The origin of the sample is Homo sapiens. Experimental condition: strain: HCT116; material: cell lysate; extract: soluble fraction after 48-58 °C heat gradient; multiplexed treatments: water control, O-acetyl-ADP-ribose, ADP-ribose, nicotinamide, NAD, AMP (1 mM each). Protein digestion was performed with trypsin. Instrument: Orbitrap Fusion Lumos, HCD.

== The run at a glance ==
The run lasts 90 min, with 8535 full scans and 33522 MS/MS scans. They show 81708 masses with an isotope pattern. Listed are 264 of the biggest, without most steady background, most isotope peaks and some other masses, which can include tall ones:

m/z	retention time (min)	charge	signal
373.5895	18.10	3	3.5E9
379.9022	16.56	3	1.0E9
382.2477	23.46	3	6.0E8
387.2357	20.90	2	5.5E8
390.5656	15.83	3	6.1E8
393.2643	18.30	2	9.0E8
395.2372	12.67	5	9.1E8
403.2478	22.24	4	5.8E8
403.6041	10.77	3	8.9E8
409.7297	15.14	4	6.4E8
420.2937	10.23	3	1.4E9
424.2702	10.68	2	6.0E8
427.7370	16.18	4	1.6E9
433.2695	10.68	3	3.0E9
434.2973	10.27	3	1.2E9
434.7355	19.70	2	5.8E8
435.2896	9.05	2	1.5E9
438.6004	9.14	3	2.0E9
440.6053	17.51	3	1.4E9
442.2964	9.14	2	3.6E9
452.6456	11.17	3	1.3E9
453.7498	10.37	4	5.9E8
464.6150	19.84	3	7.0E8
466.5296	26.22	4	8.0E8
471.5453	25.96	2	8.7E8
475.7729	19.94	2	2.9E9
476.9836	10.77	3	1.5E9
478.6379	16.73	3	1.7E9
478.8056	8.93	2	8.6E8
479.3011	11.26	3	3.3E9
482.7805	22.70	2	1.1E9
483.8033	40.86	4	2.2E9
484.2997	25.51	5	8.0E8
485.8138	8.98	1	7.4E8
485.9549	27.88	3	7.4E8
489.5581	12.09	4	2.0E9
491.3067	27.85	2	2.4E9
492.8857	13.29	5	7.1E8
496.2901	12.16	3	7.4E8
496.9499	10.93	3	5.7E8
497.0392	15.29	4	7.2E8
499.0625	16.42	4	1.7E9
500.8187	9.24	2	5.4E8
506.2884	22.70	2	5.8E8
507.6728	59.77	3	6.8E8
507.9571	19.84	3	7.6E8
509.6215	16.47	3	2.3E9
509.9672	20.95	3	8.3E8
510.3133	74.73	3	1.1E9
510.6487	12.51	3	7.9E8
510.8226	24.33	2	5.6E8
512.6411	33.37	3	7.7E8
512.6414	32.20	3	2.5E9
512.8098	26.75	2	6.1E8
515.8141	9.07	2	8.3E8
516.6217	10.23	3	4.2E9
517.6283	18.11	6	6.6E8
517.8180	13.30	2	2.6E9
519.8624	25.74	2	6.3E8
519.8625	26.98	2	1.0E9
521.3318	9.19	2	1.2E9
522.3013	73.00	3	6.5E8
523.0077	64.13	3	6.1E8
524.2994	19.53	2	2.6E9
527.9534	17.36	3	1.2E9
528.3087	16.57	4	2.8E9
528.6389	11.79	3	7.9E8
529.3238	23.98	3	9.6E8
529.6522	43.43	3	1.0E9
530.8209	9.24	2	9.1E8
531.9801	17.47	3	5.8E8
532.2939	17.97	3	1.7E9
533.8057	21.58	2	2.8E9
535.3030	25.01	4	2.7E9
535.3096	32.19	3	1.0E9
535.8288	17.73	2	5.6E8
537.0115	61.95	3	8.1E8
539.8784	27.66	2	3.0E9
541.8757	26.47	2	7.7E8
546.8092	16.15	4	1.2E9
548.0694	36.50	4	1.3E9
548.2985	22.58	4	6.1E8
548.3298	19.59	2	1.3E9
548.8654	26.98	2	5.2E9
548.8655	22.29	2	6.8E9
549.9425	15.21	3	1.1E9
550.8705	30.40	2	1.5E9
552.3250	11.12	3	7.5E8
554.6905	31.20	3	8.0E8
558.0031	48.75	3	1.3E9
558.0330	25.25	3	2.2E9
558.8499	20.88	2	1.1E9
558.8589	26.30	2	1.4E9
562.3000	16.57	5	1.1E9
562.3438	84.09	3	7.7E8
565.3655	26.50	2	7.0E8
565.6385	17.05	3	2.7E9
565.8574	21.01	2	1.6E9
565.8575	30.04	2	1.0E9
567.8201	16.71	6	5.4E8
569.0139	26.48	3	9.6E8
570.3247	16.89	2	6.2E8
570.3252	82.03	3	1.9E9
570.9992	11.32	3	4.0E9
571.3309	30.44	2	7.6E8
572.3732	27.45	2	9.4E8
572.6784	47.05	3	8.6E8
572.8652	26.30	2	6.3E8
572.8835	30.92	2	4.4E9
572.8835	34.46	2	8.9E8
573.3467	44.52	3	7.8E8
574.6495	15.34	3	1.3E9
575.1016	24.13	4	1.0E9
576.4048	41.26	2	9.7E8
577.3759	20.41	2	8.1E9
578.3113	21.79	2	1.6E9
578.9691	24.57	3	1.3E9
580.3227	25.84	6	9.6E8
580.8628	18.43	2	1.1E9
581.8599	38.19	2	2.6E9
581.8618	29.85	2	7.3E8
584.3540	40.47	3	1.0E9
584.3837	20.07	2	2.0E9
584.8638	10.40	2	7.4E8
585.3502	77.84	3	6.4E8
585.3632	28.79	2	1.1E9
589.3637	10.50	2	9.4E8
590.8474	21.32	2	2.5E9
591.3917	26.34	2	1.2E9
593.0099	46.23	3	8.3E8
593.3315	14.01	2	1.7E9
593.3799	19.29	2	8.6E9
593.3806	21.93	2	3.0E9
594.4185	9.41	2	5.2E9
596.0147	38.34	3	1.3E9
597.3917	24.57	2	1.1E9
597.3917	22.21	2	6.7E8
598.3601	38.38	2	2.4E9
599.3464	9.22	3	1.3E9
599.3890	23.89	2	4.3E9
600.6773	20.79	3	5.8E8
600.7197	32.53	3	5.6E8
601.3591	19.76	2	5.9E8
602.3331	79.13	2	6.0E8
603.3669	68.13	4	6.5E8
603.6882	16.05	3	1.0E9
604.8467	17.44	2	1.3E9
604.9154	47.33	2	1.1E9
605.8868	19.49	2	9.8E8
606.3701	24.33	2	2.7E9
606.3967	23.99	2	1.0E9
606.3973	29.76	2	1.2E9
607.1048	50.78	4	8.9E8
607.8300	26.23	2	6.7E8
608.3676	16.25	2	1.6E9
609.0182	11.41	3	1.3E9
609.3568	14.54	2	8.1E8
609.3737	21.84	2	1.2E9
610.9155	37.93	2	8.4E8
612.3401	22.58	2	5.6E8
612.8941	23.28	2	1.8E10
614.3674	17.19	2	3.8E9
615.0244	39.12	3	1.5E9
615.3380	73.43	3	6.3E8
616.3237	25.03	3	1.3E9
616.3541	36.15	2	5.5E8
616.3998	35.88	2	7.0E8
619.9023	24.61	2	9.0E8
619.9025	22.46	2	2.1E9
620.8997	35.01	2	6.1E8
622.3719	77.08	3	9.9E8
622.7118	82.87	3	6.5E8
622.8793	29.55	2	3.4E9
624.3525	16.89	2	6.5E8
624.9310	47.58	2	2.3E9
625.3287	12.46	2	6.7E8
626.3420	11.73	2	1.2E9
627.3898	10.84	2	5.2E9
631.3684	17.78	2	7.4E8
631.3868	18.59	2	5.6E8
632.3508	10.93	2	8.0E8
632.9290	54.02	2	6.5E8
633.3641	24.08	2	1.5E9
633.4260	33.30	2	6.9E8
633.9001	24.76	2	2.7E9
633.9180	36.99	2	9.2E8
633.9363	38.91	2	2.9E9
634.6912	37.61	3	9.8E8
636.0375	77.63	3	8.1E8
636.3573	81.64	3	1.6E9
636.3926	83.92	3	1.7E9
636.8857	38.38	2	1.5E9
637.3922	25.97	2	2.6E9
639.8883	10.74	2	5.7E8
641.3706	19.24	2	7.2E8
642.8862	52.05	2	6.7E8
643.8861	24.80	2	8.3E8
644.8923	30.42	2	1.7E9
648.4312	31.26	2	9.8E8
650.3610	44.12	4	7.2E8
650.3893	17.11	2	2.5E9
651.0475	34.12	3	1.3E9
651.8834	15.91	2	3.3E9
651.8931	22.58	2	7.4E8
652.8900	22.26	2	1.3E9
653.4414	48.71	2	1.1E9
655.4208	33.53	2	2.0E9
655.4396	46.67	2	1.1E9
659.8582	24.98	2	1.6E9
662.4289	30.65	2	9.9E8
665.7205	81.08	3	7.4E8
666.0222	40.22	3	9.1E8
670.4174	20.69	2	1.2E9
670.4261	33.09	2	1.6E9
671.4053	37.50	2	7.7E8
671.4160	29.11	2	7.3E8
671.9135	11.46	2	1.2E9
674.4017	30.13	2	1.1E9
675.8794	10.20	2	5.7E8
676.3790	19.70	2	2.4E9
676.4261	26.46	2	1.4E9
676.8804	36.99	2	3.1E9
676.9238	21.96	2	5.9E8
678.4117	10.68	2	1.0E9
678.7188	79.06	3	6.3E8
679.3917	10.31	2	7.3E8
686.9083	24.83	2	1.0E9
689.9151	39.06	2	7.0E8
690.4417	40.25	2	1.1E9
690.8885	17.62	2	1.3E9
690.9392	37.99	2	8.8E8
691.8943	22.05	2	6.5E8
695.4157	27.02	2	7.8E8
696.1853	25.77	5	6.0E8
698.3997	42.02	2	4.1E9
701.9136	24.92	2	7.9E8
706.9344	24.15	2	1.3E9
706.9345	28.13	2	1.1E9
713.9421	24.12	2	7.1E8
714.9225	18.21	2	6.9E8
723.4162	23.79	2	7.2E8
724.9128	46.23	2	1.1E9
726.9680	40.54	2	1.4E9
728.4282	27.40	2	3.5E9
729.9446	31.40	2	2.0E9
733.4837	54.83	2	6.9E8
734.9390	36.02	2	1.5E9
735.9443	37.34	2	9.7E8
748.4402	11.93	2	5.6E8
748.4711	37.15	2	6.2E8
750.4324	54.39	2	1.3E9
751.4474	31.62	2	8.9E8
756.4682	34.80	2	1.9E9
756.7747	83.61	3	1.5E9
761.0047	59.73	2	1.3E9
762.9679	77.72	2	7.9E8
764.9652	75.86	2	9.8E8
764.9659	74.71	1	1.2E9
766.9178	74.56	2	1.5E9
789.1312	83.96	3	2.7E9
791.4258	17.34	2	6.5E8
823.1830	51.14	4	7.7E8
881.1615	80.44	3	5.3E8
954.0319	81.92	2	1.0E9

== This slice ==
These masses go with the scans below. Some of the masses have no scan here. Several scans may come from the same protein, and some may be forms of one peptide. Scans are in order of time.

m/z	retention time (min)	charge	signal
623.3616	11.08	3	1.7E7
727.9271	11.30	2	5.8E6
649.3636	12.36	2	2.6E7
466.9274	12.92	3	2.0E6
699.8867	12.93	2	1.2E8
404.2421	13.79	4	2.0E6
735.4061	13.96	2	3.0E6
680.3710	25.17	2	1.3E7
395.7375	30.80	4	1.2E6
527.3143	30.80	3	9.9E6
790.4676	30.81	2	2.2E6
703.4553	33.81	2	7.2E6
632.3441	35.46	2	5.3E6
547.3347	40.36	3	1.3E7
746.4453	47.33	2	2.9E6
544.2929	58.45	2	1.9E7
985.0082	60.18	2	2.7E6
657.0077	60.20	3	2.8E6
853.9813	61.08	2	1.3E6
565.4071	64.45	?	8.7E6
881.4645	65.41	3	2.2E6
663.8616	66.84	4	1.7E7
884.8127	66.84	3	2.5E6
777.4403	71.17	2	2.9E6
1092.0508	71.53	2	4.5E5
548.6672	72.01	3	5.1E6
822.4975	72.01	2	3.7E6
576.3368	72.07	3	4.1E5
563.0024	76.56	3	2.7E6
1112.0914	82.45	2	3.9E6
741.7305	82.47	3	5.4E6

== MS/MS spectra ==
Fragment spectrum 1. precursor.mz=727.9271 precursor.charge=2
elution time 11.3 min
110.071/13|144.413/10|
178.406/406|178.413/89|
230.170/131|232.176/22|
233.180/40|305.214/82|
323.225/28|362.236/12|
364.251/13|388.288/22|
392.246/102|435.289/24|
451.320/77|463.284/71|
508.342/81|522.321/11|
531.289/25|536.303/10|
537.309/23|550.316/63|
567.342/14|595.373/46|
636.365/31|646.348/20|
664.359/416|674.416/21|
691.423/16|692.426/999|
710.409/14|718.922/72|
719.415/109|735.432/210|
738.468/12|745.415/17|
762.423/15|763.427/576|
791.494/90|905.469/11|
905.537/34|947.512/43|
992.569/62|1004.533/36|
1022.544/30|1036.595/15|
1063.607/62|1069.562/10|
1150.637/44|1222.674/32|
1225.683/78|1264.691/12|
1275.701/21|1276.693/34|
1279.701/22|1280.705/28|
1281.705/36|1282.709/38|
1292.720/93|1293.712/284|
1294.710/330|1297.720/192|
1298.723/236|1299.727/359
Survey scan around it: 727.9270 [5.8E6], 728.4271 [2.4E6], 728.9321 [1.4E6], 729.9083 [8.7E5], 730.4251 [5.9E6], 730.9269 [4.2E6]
Explained peaks: 451.32 is y1 +K(tmtpro); 508.34 is y2 +G; 595.37 is y3 +S; 692.43 is y4 +P; 791.49 is y5 +V; 905.54 is y6 +N; 992.57 is y7 +S; 1063.61 is y8 +A; 392.25 is b1 +(tmtpro)-S; 463.28 is b2 +A; 550.32 is b3 +S; 664.36 is b4 +N; 763.43 is b5 +V; 947.51 is b7 +PS; 1004.53 is b8 +G; 674.42 is y4-18; 646.35 is b4-18; 745.42 is b5-18; 364.25 is a1; 435.29 is a2; 522.32 is a3; 636.37 is a4; 735.43 is a5; 718.92 is prec-18^2+; 719.42 is prec-17^2+; 305.21 is intact tag
Proposed sequence: (tmtpro)-SASNVPSGK(tmtpro), probability 0.99

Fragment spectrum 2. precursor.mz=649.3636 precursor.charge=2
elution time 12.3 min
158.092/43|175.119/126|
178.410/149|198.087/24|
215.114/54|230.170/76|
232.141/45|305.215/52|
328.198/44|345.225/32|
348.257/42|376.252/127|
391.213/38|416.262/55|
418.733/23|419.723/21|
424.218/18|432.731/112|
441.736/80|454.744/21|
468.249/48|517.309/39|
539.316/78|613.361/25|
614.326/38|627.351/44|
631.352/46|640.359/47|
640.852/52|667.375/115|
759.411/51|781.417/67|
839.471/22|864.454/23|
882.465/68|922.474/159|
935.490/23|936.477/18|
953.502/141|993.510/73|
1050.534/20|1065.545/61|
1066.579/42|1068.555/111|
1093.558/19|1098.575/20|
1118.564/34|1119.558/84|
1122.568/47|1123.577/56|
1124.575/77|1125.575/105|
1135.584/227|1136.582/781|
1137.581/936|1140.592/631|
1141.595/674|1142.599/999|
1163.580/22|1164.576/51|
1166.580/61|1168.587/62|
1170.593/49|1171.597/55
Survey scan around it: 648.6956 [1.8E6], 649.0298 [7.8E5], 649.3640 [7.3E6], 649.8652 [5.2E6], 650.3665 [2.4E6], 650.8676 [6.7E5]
Explained peaks: 175.12 is y1 +R; 232.14 is y2 +G; 345.23 is y3 +L; 416.26 is y4 +A; 517.31 is y5 +T; 631.35 is y6 +N; 759.41 is y7 +Q; 922.47 is y8 +Y; 376.25 is b1 +(tmtpro)-A; 539.32 is b2 +Y; 667.38 is b3 +Q; 781.42 is b4 +N; 882.47 is b5 +T; 953.50 is b6 +A; 1066.58 is b7 +L; 158.09 is y1-17; 215.11 is y2-17; 328.20 is y3-17; 614.33 is y6-17; 864.45 is b5-18; 935.49 is b6-18; 936.48 is b6-17; 348.26 is a1; 640.36 is prec-18^2+; 640.85 is prec-17^2+; 305.22 is intact tag
Proposed sequence: (tmtpro)-AYQNTALGR, probability 0.99

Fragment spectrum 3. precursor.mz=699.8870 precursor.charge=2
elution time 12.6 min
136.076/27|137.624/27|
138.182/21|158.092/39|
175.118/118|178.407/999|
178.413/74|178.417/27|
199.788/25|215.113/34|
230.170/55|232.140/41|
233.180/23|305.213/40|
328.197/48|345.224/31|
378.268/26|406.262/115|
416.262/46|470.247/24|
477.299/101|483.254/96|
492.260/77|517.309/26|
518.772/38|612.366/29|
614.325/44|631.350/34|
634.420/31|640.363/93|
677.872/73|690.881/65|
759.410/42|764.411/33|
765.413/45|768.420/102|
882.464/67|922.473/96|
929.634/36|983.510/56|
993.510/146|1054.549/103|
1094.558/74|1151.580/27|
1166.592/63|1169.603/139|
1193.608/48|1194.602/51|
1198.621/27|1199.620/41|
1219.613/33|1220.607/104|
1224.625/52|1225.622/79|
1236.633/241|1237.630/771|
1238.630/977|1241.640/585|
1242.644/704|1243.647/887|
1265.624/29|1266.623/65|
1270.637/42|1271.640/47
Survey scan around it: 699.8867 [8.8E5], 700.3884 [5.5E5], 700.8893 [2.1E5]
Relative to scan 2, this peptide measures about 101.05 Da heavier. Recurring here: scan 2's y1, y2, y3, y4, y5, y6, y7 and y8. Moved by the same mass: that scan's b1 to 477.30 (b2 here), b2 to 640.36 (b3 here), b3 to 768.42 (b4 here), b4 to 882.46 (b5 here), b5 to 983.51 (b6 here).
Explained peaks: 175.12 is y1 +R; 232.14 is y2 +G; 345.22 is y3 +L; 416.26 is y4 +A; 517.31 is y5 +T; 631.35 is y6 +N; 759.41 is y7 +Q; 922.47 is y8 +Y; 993.51 is y9 +A; 406.26 is b1 +(tmtpro)-T; 477.30 is b2 +A; 640.36 is b3 +Y; 768.42 is b4 +Q; 882.46 is b5 +N; 983.51 is b6 +T; 1054.55 is b7 +A; 158.09 is y1-17; 215.11 is y2-17; 328.20 is y3-17; 614.33 is y6-17; 378.27 is a1; 612.37 is a3; 690.88 is prec-18^2+; 136.08 is Y immonium; 305.21 is intact tag
Proposed sequence: (tmtpro)-TAYQNTALGR, probability 0.99

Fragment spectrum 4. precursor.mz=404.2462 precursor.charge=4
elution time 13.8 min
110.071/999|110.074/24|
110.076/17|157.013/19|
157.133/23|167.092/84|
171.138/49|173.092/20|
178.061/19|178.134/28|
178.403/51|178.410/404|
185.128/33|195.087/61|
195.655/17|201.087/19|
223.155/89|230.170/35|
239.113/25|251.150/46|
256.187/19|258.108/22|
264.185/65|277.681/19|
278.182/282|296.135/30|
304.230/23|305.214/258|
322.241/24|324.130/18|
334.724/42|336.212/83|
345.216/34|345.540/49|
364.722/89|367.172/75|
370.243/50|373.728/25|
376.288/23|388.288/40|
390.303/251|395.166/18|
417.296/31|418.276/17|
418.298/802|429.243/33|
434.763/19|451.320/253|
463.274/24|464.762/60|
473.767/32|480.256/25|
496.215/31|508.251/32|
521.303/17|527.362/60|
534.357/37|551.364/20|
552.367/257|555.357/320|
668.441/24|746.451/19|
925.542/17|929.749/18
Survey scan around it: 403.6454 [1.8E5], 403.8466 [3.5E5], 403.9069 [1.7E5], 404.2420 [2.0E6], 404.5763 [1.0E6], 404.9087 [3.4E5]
Explained peaks: 451.32 is y1 +K(tmtpro); 552.37 is y2 +T; 345.22 is y3^2+ +H; 746.45 is y4 +G; 373.73 is y4^2+; 473.77 is y6^2+ +AE; 418.30 is b1 +(tmtpro)-I; 555.36 is b2 +H; 278.18 is b2^2+; 668.44 is b3 +I; 334.72 is b3^2+; 370.24 is b4^2+ +A; 434.76 is b5^2+ +E; 925.54 is b6 +G; 463.27 is b6^2+; 534.36 is y2-18; 336.21 is y3-18^2+; 364.72 is y4-18^2+; 429.24 is y5-18^2+; 464.76 is y6-18^2+; 521.30 is y7-18^2+; 390.30 is a1; 527.36 is a2; 157.13 is internal IA-28; 167.09 is internal GH-28; 173.09 is internal AE-28; 185.13 is internal IA; 195.09 is internal GH; 201.09 is internal AE; 223.16 is internal HI-28; 239.11 is internal HT; 251.15 is internal HI; 258.11 is internal AEG; 296.14 is internal GHT; 324.13 is internal EGH; 395.17 is internal AEGH; 110.07 is H immonium; 305.21 is intact tag
Proposed sequence: (tmtpro)-IHIAEGHTK(tmtpro), probability 0.99

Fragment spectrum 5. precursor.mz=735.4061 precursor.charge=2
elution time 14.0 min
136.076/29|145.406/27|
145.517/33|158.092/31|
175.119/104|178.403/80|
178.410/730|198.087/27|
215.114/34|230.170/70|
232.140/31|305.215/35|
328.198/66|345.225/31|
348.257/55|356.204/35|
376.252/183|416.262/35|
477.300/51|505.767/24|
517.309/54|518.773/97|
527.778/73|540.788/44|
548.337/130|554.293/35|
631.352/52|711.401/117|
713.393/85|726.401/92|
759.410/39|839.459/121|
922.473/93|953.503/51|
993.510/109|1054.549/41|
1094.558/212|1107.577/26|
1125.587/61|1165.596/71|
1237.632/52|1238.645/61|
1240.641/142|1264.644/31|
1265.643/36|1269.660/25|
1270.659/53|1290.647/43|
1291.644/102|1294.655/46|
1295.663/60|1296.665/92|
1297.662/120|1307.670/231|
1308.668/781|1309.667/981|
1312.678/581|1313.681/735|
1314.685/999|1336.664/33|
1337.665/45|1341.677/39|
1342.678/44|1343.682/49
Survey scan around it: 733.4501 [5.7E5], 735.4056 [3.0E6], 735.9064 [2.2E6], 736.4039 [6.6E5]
Compared with scan 3, this peptide measures about 71.04 Da heavier. The peaks in common include that scan's y2, y3, y4, y5, y6, y7, y8 and y9. Moved by the same mass: scan 3's b1 to 477.30 (b2 here), b2 to 548.34 (b3 here), b3 to 711.40 (b4 here), b4 to 839.46 (b5 here), b5 to 953.50 (b6 here).
Explained peaks: 175.12 is y1 +R; 232.14 is y2 +G; 345.23 is y3 +L; 416.26 is y4 +A; 517.31 is y5 +T; 631.35 is y6 +N; 759.41 is y7 +Q; 922.47 is y8 +Y; 993.51 is y9 +A; 1094.56 is y10 +T; 376.25 is b1 +(tmtpro)-A; 477.30 is b2 +T; 548.34 is b3 +A; 711.40 is b4 +Y; 839.46 is b5 +Q; 953.50 is b6 +N; 1054.55 is b7 +T; 1125.59 is b8 +A; 158.09 is y1-17; 215.11 is y2-17; 328.20 is y3-17; 1107.58 is b8-18; 348.26 is a1; 726.40 is prec-18^2+; 136.08 is Y immonium; 305.22 is intact tag
Proposed sequence: (tmtpro)-ATAYQNTALGR, probability 0.99

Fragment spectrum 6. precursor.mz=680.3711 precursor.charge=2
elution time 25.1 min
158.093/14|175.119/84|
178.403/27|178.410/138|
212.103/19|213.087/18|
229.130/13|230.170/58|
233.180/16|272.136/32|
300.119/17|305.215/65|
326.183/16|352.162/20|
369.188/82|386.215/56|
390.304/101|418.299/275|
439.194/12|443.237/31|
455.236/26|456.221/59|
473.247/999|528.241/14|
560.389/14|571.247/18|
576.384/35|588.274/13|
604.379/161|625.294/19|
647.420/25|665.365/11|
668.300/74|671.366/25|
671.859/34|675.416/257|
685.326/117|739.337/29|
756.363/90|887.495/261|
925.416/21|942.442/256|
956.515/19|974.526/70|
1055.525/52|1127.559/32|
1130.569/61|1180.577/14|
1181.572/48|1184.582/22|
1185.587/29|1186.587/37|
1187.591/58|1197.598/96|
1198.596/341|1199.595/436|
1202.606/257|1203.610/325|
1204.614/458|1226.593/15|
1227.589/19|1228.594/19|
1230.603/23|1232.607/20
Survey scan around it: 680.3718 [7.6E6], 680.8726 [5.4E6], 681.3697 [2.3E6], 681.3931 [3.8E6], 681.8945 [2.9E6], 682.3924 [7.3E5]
Explained peaks: 175.12 is y1 +R; 386.22 is y3 +PN; 473.25 is y4 +S; 588.27 is y5 +D; 685.33 is y6 +P; 756.36 is y7 +A; 942.44 is y8 +W; 418.30 is b1 +(tmtpro)-L; 604.38 is b2 +W; 675.42 is b3 +A; 887.50 is b5 +PD; 974.53 is b6 +S; 158.09 is y1-17; 272.14 is y2-17; 369.19 is y3-17; 455.24 is y4-18; 456.22 is y4-17; 571.25 is y5-17; 668.30 is y6-17; 739.34 is y7-17; 925.42 is y8-17; 956.52 is b6-18; 390.30 is a1; 576.38 is a2; 647.42 is a3; 671.37 is prec-18^2+; 671.86 is prec-17^2+; 212.10 is internal PN; 213.09 is internal PD; 300.12 is internal PDS; 305.22 is intact tag
Proposed sequence: (tmtpro)-LWAPDSPNR, probability 0.99

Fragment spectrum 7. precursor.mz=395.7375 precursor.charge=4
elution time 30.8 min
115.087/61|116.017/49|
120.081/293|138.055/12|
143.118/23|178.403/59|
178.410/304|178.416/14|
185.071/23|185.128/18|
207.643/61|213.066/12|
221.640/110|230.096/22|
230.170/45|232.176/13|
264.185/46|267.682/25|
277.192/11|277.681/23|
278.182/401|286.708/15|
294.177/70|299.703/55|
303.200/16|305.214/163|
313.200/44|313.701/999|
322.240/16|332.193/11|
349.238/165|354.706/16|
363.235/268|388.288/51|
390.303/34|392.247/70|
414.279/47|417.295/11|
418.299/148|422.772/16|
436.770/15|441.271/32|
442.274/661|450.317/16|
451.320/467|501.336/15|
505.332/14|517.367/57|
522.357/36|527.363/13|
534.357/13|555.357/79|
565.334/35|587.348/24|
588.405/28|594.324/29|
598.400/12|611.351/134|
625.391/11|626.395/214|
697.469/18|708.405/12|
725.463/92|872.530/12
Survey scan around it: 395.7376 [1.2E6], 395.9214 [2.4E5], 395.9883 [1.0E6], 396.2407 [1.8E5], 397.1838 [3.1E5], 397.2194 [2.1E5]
Explained peaks: 451.32 is y1 +K(tmtpro); 611.35 is y2 +C(cam); 708.41 is y3 +P; 354.71 is y3^2+; 442.27 is b1 +(tmtpro)-H; 221.64 is b1^2+; 555.36 is b2 +I; 278.18 is b2^2+; 626.40 is b3 +A; 313.70 is b3^2+; 725.46 is b4 +V; 363.24 is b4^2+; 872.53 is b5 +F; 436.77 is b5^2+; 594.32 is y2-17; 414.28 is a1; 527.36 is a2; 598.40 is a3; 697.47 is a4; 185.13 is internal IA; 120.08 is F immonium; 305.21 is intact tag
Proposed sequence: (tmtpro)-HIAVFPC(cam)K(tmtpro), probability 0.99

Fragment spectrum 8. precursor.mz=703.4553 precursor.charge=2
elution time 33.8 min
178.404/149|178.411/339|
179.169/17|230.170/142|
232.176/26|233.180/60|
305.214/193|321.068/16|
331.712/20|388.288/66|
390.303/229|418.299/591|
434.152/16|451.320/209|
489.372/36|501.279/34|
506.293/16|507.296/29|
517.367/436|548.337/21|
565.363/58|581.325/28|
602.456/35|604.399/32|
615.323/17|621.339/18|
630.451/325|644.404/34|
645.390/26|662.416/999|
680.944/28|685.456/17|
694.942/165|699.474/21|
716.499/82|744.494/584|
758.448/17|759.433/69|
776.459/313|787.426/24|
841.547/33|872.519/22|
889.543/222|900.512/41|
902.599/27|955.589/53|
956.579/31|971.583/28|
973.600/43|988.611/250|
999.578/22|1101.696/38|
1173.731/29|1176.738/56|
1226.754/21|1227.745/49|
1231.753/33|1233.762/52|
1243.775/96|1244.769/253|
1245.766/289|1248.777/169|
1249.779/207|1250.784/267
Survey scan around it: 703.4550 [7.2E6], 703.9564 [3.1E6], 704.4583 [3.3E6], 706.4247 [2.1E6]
Explained peaks: 451.32 is y1 +K(tmtpro); 565.36 is y2 +N; 662.42 is y3 +P; 776.46 is y4 +N; 889.54 is y5 +L; 988.61 is y6 +V; 418.30 is b1 +(tmtpro)-I; 517.37 is b2 +V; 630.45 is b3 +L; 744.49 is b4 +N; 841.55 is b5 +P; 955.59 is b6 +N; 548.34 is y2-17; 644.40 is y3-18; 645.39 is y3-17; 758.45 is y4-18; 759.43 is y4-17; 872.52 is y5-17; 971.58 is y6-17; 390.30 is a1; 489.37 is a2; 602.46 is a3; 716.50 is a4; 694.94 is prec-17^2+; 305.21 is intact tag
Proposed sequence: (tmtpro)-IVLNPNK(tmtpro), probability 0.90

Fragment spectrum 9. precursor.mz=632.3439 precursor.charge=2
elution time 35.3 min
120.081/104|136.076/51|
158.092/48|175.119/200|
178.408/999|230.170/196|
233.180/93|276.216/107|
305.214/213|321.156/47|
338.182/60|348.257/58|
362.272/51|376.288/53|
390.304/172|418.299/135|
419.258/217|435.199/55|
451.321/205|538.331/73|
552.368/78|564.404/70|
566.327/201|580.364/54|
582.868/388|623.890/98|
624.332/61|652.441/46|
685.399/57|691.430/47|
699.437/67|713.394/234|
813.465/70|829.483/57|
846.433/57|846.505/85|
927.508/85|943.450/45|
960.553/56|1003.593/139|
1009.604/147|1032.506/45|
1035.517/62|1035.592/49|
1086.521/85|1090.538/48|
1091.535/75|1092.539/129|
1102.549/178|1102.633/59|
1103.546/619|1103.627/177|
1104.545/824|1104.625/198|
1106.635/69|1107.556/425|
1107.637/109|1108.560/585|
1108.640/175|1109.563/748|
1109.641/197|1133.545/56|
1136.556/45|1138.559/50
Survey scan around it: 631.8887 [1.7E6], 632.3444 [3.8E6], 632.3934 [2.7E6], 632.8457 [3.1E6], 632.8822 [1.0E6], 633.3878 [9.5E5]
Explained peaks: 175.12 is y1 +R; 338.18 is y2 +Y; 419.26 is b1 +(tmtpro)-N; 566.33 is b2 +F; 713.39 is b3 +F; 158.09 is y1-17; 321.16 is y2-17; 435.20 is y3-17; 538.33 is a2; 685.40 is a3; 120.08 is F immonium; 136.08 is Y immonium; 305.21 is intact tag
Proposed sequence: (tmtpro)-NFFVNYR, probability 0.90

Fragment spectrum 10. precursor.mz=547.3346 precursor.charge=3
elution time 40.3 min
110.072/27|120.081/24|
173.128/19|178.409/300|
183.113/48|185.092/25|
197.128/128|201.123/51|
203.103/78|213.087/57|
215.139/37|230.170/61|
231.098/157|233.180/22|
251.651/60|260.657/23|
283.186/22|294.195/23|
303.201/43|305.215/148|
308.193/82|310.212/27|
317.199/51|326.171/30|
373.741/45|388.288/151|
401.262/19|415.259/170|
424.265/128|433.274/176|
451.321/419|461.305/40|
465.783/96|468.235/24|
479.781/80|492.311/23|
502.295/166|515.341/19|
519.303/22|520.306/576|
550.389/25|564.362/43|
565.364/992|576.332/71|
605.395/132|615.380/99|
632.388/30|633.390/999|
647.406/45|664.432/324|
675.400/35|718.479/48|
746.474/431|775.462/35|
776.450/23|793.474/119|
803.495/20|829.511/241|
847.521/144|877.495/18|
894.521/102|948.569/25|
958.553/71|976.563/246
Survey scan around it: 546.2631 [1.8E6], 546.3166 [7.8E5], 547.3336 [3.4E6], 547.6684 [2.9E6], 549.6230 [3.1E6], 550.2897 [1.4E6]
Explained peaks: 451.32 is y1 +K(tmtpro); 565.36 is y2 +N; 283.19 is y2^2+; 664.43 is y3 +V; 793.47 is y4 +E; 894.52 is y5 +T; 433.27 is b1 +(tmtpro)-Q; 520.31 is b2 +S; 633.39 is b3 +L; 746.47 is b4 +L; 847.52 is b5 +T; 976.56 is b6 +E; 647.41 is y3-17; 775.46 is y4-18; 776.45 is y4-17; 877.50 is y5-17; 502.30 is b2-18; 615.38 is b3-18; 829.51 is b5-18; 958.55 is b6-18; 492.31 is a2; 605.40 is a3; 718.48 is a4; 948.57 is a6; 173.13 is internal SL-28; 183.11 is internal SL-18; 197.13 is internal LT-18; 201.12 is internal SL; 203.10 is internal TE-28; 213.09 is internal TE-18; 215.14 is internal LT; 231.10 is internal TE; 305.22 is intact tag
Proposed sequence: (tmtpro)-QSLLTEVNK(tmtpro), probability 0.99

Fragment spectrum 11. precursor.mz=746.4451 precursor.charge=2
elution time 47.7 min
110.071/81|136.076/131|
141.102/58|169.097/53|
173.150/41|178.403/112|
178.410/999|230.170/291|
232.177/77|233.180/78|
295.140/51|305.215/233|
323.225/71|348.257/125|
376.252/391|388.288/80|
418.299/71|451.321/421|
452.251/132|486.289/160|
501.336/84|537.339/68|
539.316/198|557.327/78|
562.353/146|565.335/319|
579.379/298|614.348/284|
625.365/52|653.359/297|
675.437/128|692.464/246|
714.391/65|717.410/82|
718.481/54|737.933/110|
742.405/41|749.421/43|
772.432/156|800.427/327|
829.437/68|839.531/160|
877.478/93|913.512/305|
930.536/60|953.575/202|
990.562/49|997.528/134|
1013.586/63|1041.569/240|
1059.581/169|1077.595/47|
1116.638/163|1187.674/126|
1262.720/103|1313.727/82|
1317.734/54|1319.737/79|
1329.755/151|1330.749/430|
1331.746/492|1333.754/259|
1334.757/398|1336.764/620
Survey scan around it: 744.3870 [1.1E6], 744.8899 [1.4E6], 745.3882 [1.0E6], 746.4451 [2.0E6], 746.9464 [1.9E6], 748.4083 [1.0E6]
Explained peaks: 451.32 is y1 +K(tmtpro); 579.38 is y2 +Q; 692.46 is y3 +L; 839.53 is y4 +F; 953.58 is y5 +N; 1116.64 is y6 +Y; 376.25 is b1 +(tmtpro)-A; 539.32 is b2 +Y; 653.36 is b3 +N; 800.43 is b4 +F; 913.51 is b5 +L; 1041.57 is b6 +Q; 562.35 is y2-17; 675.44 is y3-17; 348.26 is a1; 625.37 is a3; 772.43 is a4; 737.93 is prec-17^2+; 136.08 is Y immonium; 305.22 is intact tag
Proposed sequence: (tmtpro)-AYNFLQK(tmtpro), probability 0.99

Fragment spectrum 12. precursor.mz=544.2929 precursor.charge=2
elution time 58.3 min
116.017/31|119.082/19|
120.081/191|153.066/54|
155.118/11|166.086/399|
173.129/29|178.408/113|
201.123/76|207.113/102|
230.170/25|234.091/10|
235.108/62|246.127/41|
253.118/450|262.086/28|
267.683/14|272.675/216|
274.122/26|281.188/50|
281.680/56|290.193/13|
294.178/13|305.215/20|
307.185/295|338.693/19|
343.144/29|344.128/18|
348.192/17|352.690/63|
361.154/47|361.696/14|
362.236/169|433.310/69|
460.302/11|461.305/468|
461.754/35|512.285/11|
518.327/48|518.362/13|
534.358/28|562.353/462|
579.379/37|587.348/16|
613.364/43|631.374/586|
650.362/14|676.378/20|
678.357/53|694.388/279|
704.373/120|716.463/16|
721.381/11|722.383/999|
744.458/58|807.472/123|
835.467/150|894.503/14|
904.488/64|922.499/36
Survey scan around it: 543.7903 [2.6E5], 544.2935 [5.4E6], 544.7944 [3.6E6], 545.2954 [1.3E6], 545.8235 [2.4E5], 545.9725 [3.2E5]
Explained peaks: 166.09 is y1 +F; 253.12 is y2 +S; 362.24 is b1 +(tmtpro)-G; 461.31 is b2 +V; 562.35 is b3 +T; 722.38 is b4 +C(cam); 835.47 is b5 +L; 922.50 is b6 +S; 235.11 is y2-18; 348.19 is y3-18; 704.37 is b4-18; 904.49 is b6-18; 433.31 is a2; 534.36 is a3; 694.39 is a4; 807.47 is a5; 894.50 is a6; 173.13 is internal VT-28; 201.12 is internal VT; 234.09 is internal TC(cam)-28; 246.13 is internal C(cam)L-28; 262.09 is internal TC(cam); 274.12 is internal C(cam)L; 343.14 is internal VTC(cam)-18; 361.15 is internal VTC(cam); 120.08 is F immonium; 305.22 is intact tag
Proposed sequence: (tmtpro)-GVTC(cam)LSF, probability 0.99

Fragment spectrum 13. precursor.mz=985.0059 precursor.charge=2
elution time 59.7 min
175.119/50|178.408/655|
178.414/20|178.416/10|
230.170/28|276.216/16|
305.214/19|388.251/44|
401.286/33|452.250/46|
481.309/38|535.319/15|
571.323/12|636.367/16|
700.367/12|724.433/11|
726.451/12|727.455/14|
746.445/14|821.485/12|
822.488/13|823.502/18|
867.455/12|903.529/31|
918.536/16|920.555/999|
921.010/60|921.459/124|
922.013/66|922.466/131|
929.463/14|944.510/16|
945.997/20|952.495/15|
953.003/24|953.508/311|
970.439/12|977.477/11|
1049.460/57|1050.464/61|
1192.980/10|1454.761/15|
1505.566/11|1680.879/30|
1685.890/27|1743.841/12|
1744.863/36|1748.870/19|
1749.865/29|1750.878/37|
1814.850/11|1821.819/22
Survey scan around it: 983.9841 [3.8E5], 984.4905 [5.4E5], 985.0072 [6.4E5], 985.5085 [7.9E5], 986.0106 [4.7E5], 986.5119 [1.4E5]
Explained peaks: 175.12 is y1 +R; 401.29 is y3 +LI; 726.45 is y6 +PVE; 823.50 is y7 +P; 920.56 is y8 +P; 452.25 is b1 +(tmtpro)-M(ox); 700.37 is b3 +FT; 1049.46 is b6 +SM(ox)D; 903.53 is y8-17; 535.32 is b2-64; 636.37 is b3-64; 571.32 is a2; 953.00 is prec-64^2+; 305.21 is intact tag; 1050.46 is b6 isotope
Proposed sequence: (tmtpro)-M(ox)FTSM(ox)DPPPVELIR, probability 0.99

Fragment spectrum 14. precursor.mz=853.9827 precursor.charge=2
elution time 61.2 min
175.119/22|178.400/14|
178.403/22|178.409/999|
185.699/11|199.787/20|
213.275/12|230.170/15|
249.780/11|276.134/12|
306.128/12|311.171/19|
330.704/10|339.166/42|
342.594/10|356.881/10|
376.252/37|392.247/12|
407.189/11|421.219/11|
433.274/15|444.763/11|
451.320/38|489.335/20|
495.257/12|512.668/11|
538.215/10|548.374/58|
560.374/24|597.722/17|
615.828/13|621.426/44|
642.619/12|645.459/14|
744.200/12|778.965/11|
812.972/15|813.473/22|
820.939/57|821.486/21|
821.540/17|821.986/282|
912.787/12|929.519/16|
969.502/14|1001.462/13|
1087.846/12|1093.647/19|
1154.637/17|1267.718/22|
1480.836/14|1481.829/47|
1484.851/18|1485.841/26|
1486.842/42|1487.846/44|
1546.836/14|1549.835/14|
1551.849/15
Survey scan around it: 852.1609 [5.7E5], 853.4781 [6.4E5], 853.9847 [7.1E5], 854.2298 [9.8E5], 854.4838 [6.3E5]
Explained peaks: none
Proposed sequence: no peptide assigned

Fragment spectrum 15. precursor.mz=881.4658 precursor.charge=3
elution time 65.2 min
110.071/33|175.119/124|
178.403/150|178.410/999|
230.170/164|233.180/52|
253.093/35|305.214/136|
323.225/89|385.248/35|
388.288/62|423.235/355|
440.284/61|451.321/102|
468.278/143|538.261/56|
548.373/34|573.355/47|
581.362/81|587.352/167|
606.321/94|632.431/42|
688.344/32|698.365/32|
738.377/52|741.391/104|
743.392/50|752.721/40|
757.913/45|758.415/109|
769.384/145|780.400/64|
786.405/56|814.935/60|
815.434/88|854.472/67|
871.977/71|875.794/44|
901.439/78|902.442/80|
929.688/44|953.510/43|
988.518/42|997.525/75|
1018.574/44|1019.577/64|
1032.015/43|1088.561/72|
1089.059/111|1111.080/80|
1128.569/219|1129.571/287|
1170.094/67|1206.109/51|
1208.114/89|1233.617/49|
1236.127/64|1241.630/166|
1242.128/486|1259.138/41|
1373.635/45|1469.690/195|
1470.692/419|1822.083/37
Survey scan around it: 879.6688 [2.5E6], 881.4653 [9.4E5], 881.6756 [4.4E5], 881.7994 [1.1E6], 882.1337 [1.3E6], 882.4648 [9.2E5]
Explained peaks: 175.12 is y1 +R; 423.24 is y3 +FT; 538.26 is y4 +D; 738.38 is y6 +SI; 901.44 is y7 +Y; 1128.57 is y9 +NI; 1469.69 is y12 +PED; 468.28 is b1 +(tmtpro)-Y; 581.36 is b2 +L; 741.39 is b3 +C(cam); 587.35 is b4^2+ +K(tmtpro); 757.91 is b7^2+ +PED; 814.94 is b8^2+ +N; 440.28 is a1; 875.79 is prec-17^3+; 305.21 is intact tag; 815.43 is b8^2+ isotope; 902.44 is y7 isotope; 1129.57 is y9 isotope
Proposed sequence: (tmtpro)-YLC(cam)K(tmtpro)PEDNIYSIDFTR, probability 0.99

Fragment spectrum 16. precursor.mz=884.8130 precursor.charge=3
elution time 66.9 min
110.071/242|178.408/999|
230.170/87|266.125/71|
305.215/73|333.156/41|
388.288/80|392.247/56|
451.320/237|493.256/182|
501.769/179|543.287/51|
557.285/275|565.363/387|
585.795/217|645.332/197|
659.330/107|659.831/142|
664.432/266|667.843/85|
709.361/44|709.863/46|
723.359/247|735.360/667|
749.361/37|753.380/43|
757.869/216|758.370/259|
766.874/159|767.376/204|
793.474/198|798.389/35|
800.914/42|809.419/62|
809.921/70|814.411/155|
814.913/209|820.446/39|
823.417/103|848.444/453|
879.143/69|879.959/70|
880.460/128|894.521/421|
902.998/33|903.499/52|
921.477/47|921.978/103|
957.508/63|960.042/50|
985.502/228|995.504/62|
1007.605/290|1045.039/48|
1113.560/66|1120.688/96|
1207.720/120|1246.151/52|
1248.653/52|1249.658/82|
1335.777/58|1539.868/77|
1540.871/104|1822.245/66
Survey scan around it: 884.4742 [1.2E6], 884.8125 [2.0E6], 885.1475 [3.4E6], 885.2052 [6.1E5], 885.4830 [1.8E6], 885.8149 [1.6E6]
Relative to scan 10, this peptide measures about 1012.44 Da heavier. Shared peaks include scan 10's y1, y2, y3, y4 and y5.
Explained peaks: 451.32 is y1 +K(tmtpro); 565.36 is y2 +N; 664.43 is y3 +V; 793.47 is y4 +E; 894.52 is y5 +T; 1007.61 is y6 +L; 1120.69 is y7 +L; 1207.72 is y8 +S; 1335.78 is y9 +Q; 1539.87 is y11 +GF; 903.00 is y13^2+ +HQ; 392.25 is b1 +(tmtpro)-S; 735.36 is b6; 848.44 is b7 +I; 985.50 is b8 +H; 493.26 is b8^2+; 1113.56 is b9 +Q; 557.29 is b9^2+; 585.80 is b10^2+ +G; 659.33 is b11^2+ +F; 723.36 is b12^2+ +Q; 766.87 is b13^2+ +S; 823.42 is b14^2+ +L; 879.96 is b15^2+ +L; 757.87 is b13-18^2+; 814.41 is b14-18^2+; 921.48 is b16-18^2+; 820.45 is a7; 957.51 is a8; 879.14 is prec-17^3+; 266.13 is internal HQ; 333.16 is internal QGF; 110.07 is H immonium; 305.22 is intact tag; 659.83 is b11^2+ isotope; 758.37 is b13-18^2+ isotope; 767.38 is b13^2+ isotope; 814.91 is b14-18^2+ isotope; 880.46 is b15^2+ isotope; 903.50 is y13^2+ isotope; 921.98 is b16-18^2+ isotope; 1540.87 is y11 isotope
Proposed sequence: (tmtpro)-SGGGGDIHQGFQSLLTEVNK(tmtpro), probability 0.99

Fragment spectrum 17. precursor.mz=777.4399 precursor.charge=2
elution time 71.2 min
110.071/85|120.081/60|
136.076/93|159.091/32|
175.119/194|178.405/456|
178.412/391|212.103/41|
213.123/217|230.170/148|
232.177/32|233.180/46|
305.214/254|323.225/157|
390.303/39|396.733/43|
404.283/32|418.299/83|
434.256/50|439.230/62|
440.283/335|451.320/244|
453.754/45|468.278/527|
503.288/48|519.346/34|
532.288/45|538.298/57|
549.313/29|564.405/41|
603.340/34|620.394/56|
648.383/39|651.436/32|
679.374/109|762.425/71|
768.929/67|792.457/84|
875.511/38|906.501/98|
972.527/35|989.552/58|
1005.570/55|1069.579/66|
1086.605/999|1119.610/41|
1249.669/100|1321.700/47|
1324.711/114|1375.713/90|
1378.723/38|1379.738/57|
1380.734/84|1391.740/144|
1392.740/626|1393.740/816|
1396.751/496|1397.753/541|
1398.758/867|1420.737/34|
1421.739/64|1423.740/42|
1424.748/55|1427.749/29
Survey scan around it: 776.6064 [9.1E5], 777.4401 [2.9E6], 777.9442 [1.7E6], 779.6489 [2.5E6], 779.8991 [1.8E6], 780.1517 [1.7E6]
Explained peaks: 175.12 is y1 +R; 549.31 is y4 +NFL; 648.38 is y5 +V; 762.43 is y6 +N; 875.51 is y7 +I; 989.55 is y8 +N; 1086.61 is y9 +P; 468.28 is b1 +(tmtpro)-Y; 679.37 is b3 +PN; 792.46 is b4 +I; 906.50 is b5 +N; 1005.57 is b6 +V; 1119.61 is b7 +N; 532.29 is y4-17; 972.53 is y8-17; 1069.58 is y9-17; 440.28 is a1; 768.93 is prec-17^2+; 439.23 is internal PNIN; 538.30 is internal PNINV; 120.08 is F immonium; 136.08 is Y immonium; 305.21 is intact tag
Proposed sequence: (tmtpro)-YPNINVNFLR, probability 0.99

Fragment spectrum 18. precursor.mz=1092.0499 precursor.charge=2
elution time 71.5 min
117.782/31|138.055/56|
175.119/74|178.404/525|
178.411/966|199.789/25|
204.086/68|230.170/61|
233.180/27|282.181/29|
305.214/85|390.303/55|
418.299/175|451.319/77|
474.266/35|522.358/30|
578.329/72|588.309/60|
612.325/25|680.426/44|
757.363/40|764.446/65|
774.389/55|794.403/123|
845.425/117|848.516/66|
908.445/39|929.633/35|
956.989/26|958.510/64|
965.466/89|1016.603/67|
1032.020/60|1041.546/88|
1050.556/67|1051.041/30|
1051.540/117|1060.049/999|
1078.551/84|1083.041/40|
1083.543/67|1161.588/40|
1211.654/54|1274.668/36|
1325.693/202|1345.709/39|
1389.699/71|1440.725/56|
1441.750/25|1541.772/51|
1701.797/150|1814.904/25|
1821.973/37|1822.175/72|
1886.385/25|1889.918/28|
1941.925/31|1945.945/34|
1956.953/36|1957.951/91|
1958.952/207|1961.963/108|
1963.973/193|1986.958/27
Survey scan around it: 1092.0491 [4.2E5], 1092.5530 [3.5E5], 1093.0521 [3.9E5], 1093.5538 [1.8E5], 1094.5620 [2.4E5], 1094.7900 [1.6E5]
Explained peaks: 175.12 is y1 +R; 474.27 is y4 +GIE; 588.31 is y5 +N; 774.39 is y6 +W; 845.43 is y7 +A; 958.51 is y8 +I; 1389.70 is y12; 418.30 is b1 +(tmtpro)-L; 578.33 is b2 +C(cam); 794.40 is b4 +TD; 908.45 is b5 +N; 965.47 is b6 +G; 1078.55 is b7 +I; 757.36 is y6-17; 1041.55 is y9-64; 1211.65 is y11-64; 1325.69 is y12-64; 1440.73 is y13-64; 1541.77 is y14-64; 1701.80 is y15-64; 1161.59 is b8-64; 1274.67 is b9-64; 1345.71 is b10-64; 390.30 is a1; 1050.56 is a7; 1060.05 is prec-64^2+; 1083.04 is prec-18^2+; 1083.54 is prec-17^2+; 305.21 is intact tag
Proposed sequence: (tmtpro)-LC(cam)TDNGIM(ox)IAWNGIER, probability 0.99

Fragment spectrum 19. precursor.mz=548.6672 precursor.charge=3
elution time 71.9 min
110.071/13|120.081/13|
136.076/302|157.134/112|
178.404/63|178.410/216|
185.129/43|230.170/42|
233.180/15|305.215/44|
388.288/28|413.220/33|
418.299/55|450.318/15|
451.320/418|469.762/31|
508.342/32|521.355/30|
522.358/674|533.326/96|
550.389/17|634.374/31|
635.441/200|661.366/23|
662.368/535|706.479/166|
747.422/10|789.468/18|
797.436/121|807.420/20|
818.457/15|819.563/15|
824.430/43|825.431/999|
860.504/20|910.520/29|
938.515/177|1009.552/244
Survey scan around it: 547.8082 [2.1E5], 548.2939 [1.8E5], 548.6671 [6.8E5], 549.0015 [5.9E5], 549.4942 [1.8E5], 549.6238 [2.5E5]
Explained peaks: 451.32 is y1 +K(tmtpro); 522.36 is y2 +A; 635.44 is y3 +I; 706.48 is y4 +A; 819.56 is y5 +I; 418.30 is b1 +(tmtpro)-L; 533.33 is b2 +D; 662.37 is b3 +E; 825.43 is b4 +Y; 938.52 is b5 +I; 1009.55 is b6 +A; 807.42 is b4-18; 634.37 is a3; 797.44 is a4; 910.52 is a5; 157.13 is internal IA-28; 185.13 is internal IA; 136.08 is Y immonium; 305.22 is intact tag
Proposed sequence: (tmtpro)-LDEYIAIAK(tmtpro), probability 0.99

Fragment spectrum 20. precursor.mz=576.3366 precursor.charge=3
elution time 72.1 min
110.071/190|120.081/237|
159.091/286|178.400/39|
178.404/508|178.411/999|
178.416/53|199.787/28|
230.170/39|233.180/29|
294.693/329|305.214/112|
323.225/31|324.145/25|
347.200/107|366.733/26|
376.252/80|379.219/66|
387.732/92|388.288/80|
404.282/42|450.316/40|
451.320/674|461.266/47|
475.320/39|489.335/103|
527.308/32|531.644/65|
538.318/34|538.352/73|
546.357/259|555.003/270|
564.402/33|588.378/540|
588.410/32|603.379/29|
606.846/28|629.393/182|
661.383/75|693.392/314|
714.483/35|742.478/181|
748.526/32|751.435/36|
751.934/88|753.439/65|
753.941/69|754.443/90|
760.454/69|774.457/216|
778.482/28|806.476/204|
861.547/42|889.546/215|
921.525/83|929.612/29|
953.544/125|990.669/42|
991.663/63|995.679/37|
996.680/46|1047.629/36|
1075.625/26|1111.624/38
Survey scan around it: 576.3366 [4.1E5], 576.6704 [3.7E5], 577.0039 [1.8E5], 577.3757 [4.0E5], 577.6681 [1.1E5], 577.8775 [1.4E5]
Explained peaks: 451.32 is y1 +K(tmtpro); 588.38 is y2 +H; 294.69 is y2^2+; 774.46 is y3 +W; 387.73 is y3^2+; 921.53 is y4 +F; 461.27 is y4^2+; 376.25 is b1 +(tmtpro)-A; 489.34 is b2 +L; 546.36 is b3 +G; 693.39 is b4 +M(ox); 806.48 is b5 +L; 953.54 is b6 +F; 379.22 is y3-17^2+; 629.39 is b4-64; 742.48 is b5-64; 889.55 is b6-64; 1075.63 is b7-64; 778.48 is a5; 555.00 is prec-64^3+; 324.15 is internal WH; 110.07 is H immonium; 120.08 is F immonium; 159.09 is W immonium; 305.21 is intact tag
Proposed sequence: (tmtpro)-ALGM(ox)LFWHK(tmtpro), probability 0.99

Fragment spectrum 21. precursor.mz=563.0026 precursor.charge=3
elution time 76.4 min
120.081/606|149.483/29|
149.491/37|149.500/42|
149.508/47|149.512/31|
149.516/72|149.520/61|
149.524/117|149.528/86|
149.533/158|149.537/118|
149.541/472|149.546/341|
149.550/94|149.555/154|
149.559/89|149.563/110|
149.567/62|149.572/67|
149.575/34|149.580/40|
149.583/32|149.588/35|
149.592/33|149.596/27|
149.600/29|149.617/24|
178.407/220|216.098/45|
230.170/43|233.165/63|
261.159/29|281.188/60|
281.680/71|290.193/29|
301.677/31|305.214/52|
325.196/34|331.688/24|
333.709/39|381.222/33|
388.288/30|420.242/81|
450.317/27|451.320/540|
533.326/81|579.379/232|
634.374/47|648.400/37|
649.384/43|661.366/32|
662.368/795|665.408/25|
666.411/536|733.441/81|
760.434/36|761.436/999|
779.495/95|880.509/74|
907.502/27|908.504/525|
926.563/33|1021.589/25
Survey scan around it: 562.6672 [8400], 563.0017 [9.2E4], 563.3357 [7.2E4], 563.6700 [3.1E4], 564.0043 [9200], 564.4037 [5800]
Explained peaks: 451.32 is y1 +K(tmtpro); 579.38 is y2 +Q; 290.19 is y2^2+; 666.41 is y3 +S; 333.71 is y3^2+; 779.50 is y4 +L; 926.56 is y5 +F; 420.24 is b1 +(tmtpro)-D; 533.33 is b2 +L; 662.37 is b3 +E; 761.44 is b4 +V; 908.50 is b5 +F; 1021.59 is b6 +L; 281.68 is y2-17^2+; 648.40 is y3-18; 649.38 is y3-17; 325.20 is y3-17^2+; 733.44 is a4; 880.51 is a5; 216.10 is internal SQ; 233.17 is internal FL-28; 261.16 is internal FL; 120.08 is F immonium; 305.21 is intact tag
Proposed sequence: (tmtpro)-DLEVFLSQK(tmtpro), probability 0.99

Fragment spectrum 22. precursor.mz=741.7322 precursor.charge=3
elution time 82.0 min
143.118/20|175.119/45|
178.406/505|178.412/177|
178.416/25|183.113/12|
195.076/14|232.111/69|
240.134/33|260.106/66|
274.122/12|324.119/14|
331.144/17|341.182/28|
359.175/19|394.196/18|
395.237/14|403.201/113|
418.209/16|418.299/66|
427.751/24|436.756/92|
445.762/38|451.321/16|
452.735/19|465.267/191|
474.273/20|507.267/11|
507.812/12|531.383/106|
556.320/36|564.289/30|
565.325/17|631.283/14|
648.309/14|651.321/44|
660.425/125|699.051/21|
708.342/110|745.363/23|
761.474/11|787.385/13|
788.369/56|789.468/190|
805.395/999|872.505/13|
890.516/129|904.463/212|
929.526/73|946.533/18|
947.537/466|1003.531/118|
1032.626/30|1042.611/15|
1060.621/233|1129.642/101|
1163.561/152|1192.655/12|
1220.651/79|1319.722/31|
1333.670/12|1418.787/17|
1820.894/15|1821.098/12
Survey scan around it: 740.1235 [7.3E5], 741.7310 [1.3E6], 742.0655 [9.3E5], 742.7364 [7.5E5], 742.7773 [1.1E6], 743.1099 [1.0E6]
Explained peaks: 175.12 is y1 +R; 507.27 is y4 +FGQ; 564.29 is y5 +G; 651.32 is y6 +S; 708.34 is y7 +G; 805.40 is y8 +P; 403.20 is y8^2+; 904.46 is y9 +V; 452.74 is y9^2+; 1003.53 is y10 +V; 1163.56 is y11 +C(cam); 1333.67 is y13 +GI; 418.30 is b1 +(tmtpro)-L; 531.38 is b2 +L; 660.43 is b3 +E; 789.47 is b4 +E; 890.52 is b5 +T; 947.54 is b6 +G; 1060.62 is b7 +I; 1220.65 is b8 +C(cam); 1319.72 is b9 +V; 1418.79 is b10 +V; 787.39 is y8-18; 788.37 is y8-17; 394.20 is y8-18^2+; 872.51 is b5-18; 929.53 is b6-18; 1042.61 is b7-18; 761.47 is a4; 1032.63 is a7; 1192.66 is a8; 232.11 is internal C(cam)V-28; 260.11 is internal C(cam)V; 274.12 is internal IC(cam); 331.14 is internal GIC(cam); 341.18 is internal VPGS; 359.18 is internal C(cam)VV
Proposed sequence: (tmtpro)-LLEETGIC(cam)VVPGSGFGQR, probability 0.99

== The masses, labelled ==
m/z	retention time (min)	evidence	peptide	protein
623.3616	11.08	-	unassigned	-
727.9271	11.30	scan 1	(tmtpro)-SASNVPSGK(tmtpro)	RCOR3
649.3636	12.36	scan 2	(tmtpro)-AYQNTALGR	PMPCB
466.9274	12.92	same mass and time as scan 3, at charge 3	(tmtpro)-TAYQNTALGR	PMPCB
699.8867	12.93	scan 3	(tmtpro)-TAYQNTALGR	PMPCB
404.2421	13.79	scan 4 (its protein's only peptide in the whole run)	(tmtpro)-IHIAEGHTK(tmtpro)	KIF21A (rests on one peptide)
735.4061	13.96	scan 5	(tmtpro)-ATAYQNTALGR	PMPCB
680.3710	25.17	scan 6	(tmtpro)-LWAPDSPNR	PLAA
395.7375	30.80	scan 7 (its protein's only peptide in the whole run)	(tmtpro)-HIAVFPC(cam)K(tmtpro)	EIF5B (rests on one peptide)
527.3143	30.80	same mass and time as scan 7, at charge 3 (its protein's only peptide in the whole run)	(tmtpro)-HIAVFPC(cam)K(tmtpro)	EIF5B (rests on one peptide)
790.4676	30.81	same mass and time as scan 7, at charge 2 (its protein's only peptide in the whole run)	(tmtpro)-HIAVFPC(cam)K(tmtpro)	EIF5B (rests on one peptide)
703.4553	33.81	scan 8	(tmtpro)-IVLNPNK(tmtpro)	-
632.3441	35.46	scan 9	(tmtpro)-NFFVNYR	RCOR3 (or a close relative)
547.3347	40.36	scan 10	(tmtpro)-QSLLTEVNK(tmtpro)	SERPINB6 (or a close relative)
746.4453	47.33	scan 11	(tmtpro)-AYNFLQK(tmtpro)	PLAA
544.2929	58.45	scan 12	(tmtpro)-GVTC(cam)LSF	SMU1
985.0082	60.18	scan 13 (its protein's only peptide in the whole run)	(tmtpro)-M(ox)FTSM(ox)DPPPVELIR	NELFCD (rests on one peptide)
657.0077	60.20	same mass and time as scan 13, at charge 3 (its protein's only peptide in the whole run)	(tmtpro)-M(ox)FTSM(ox)DPPPVELIR	NELFCD (rests on one peptide)
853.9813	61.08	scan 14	unassigned	-
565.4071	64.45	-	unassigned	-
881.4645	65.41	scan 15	(tmtpro)-YLC(cam)K(tmtpro)PEDNIYSIDFTR	UNC119B
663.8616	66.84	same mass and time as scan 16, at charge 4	(tmtpro)-SGGGGDIHQGFQSLLTEVNK(tmtpro)	SERPINB6
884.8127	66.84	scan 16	(tmtpro)-SGGGGDIHQGFQSLLTEVNK(tmtpro)	SERPINB6
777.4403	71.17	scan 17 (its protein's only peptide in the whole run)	(tmtpro)-YPNINVNFLR	MICAL3 (rests on one peptide)
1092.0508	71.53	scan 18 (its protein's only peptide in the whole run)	(tmtpro)-LC(cam)TDNGIM(ox)IAWNGIER	OSGEPL1 (rests on one peptide)
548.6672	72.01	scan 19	(tmtpro)-LDEYIAIAK(tmtpro)	RCOR3 (or a close relative)
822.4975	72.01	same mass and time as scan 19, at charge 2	(tmtpro)-LDEYIAIAK(tmtpro)	RCOR3 (or a close relative)
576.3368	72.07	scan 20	(tmtpro)-ALGM(ox)LFWHK(tmtpro)	RCOR3 (or a close relative)
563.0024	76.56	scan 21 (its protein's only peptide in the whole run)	(tmtpro)-DLEVFLSQK(tmtpro)	GCC2 (rests on one peptide)
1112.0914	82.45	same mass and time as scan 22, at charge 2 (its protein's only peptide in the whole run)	(tmtpro)-LLEETGIC(cam)VVPGSGFGQR	GPT (or a close relative) (rests on one peptide)
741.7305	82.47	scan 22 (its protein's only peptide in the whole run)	(tmtpro)-LLEETGIC(cam)VVPGSGFGQR	GPT (or a close relative) (rests on one peptide)

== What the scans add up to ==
- Scans 1, 9, 19 and 20: 4 peptides of REST corepressor 3 (RCOR3, Q9P2K3). These scans cover residues 43-51, 61-69, 326-332 and 366-374 of its 495 residues. 3 of the peptides could also come from a close relative.
- Scans 2, 3 and 5: 3 peptides of Mitochondrial-processing peptidase subunit beta (PMPCB, O75439). These scans cover residues 199-209 of its 489 residues.
- Scans 6 and 11: 2 peptides of Phospholipase A-2-activating protein (PLAA, Q9Y263). These scans cover residues 45-53 and 430-436 of its 795 residues.
- Scans 10 and 16: 2 peptides of Serpin B6 (SERPINB6, P35237). These scans cover residues 62-81 of its 376 residues. 1 of the peptides could also come from a close relative.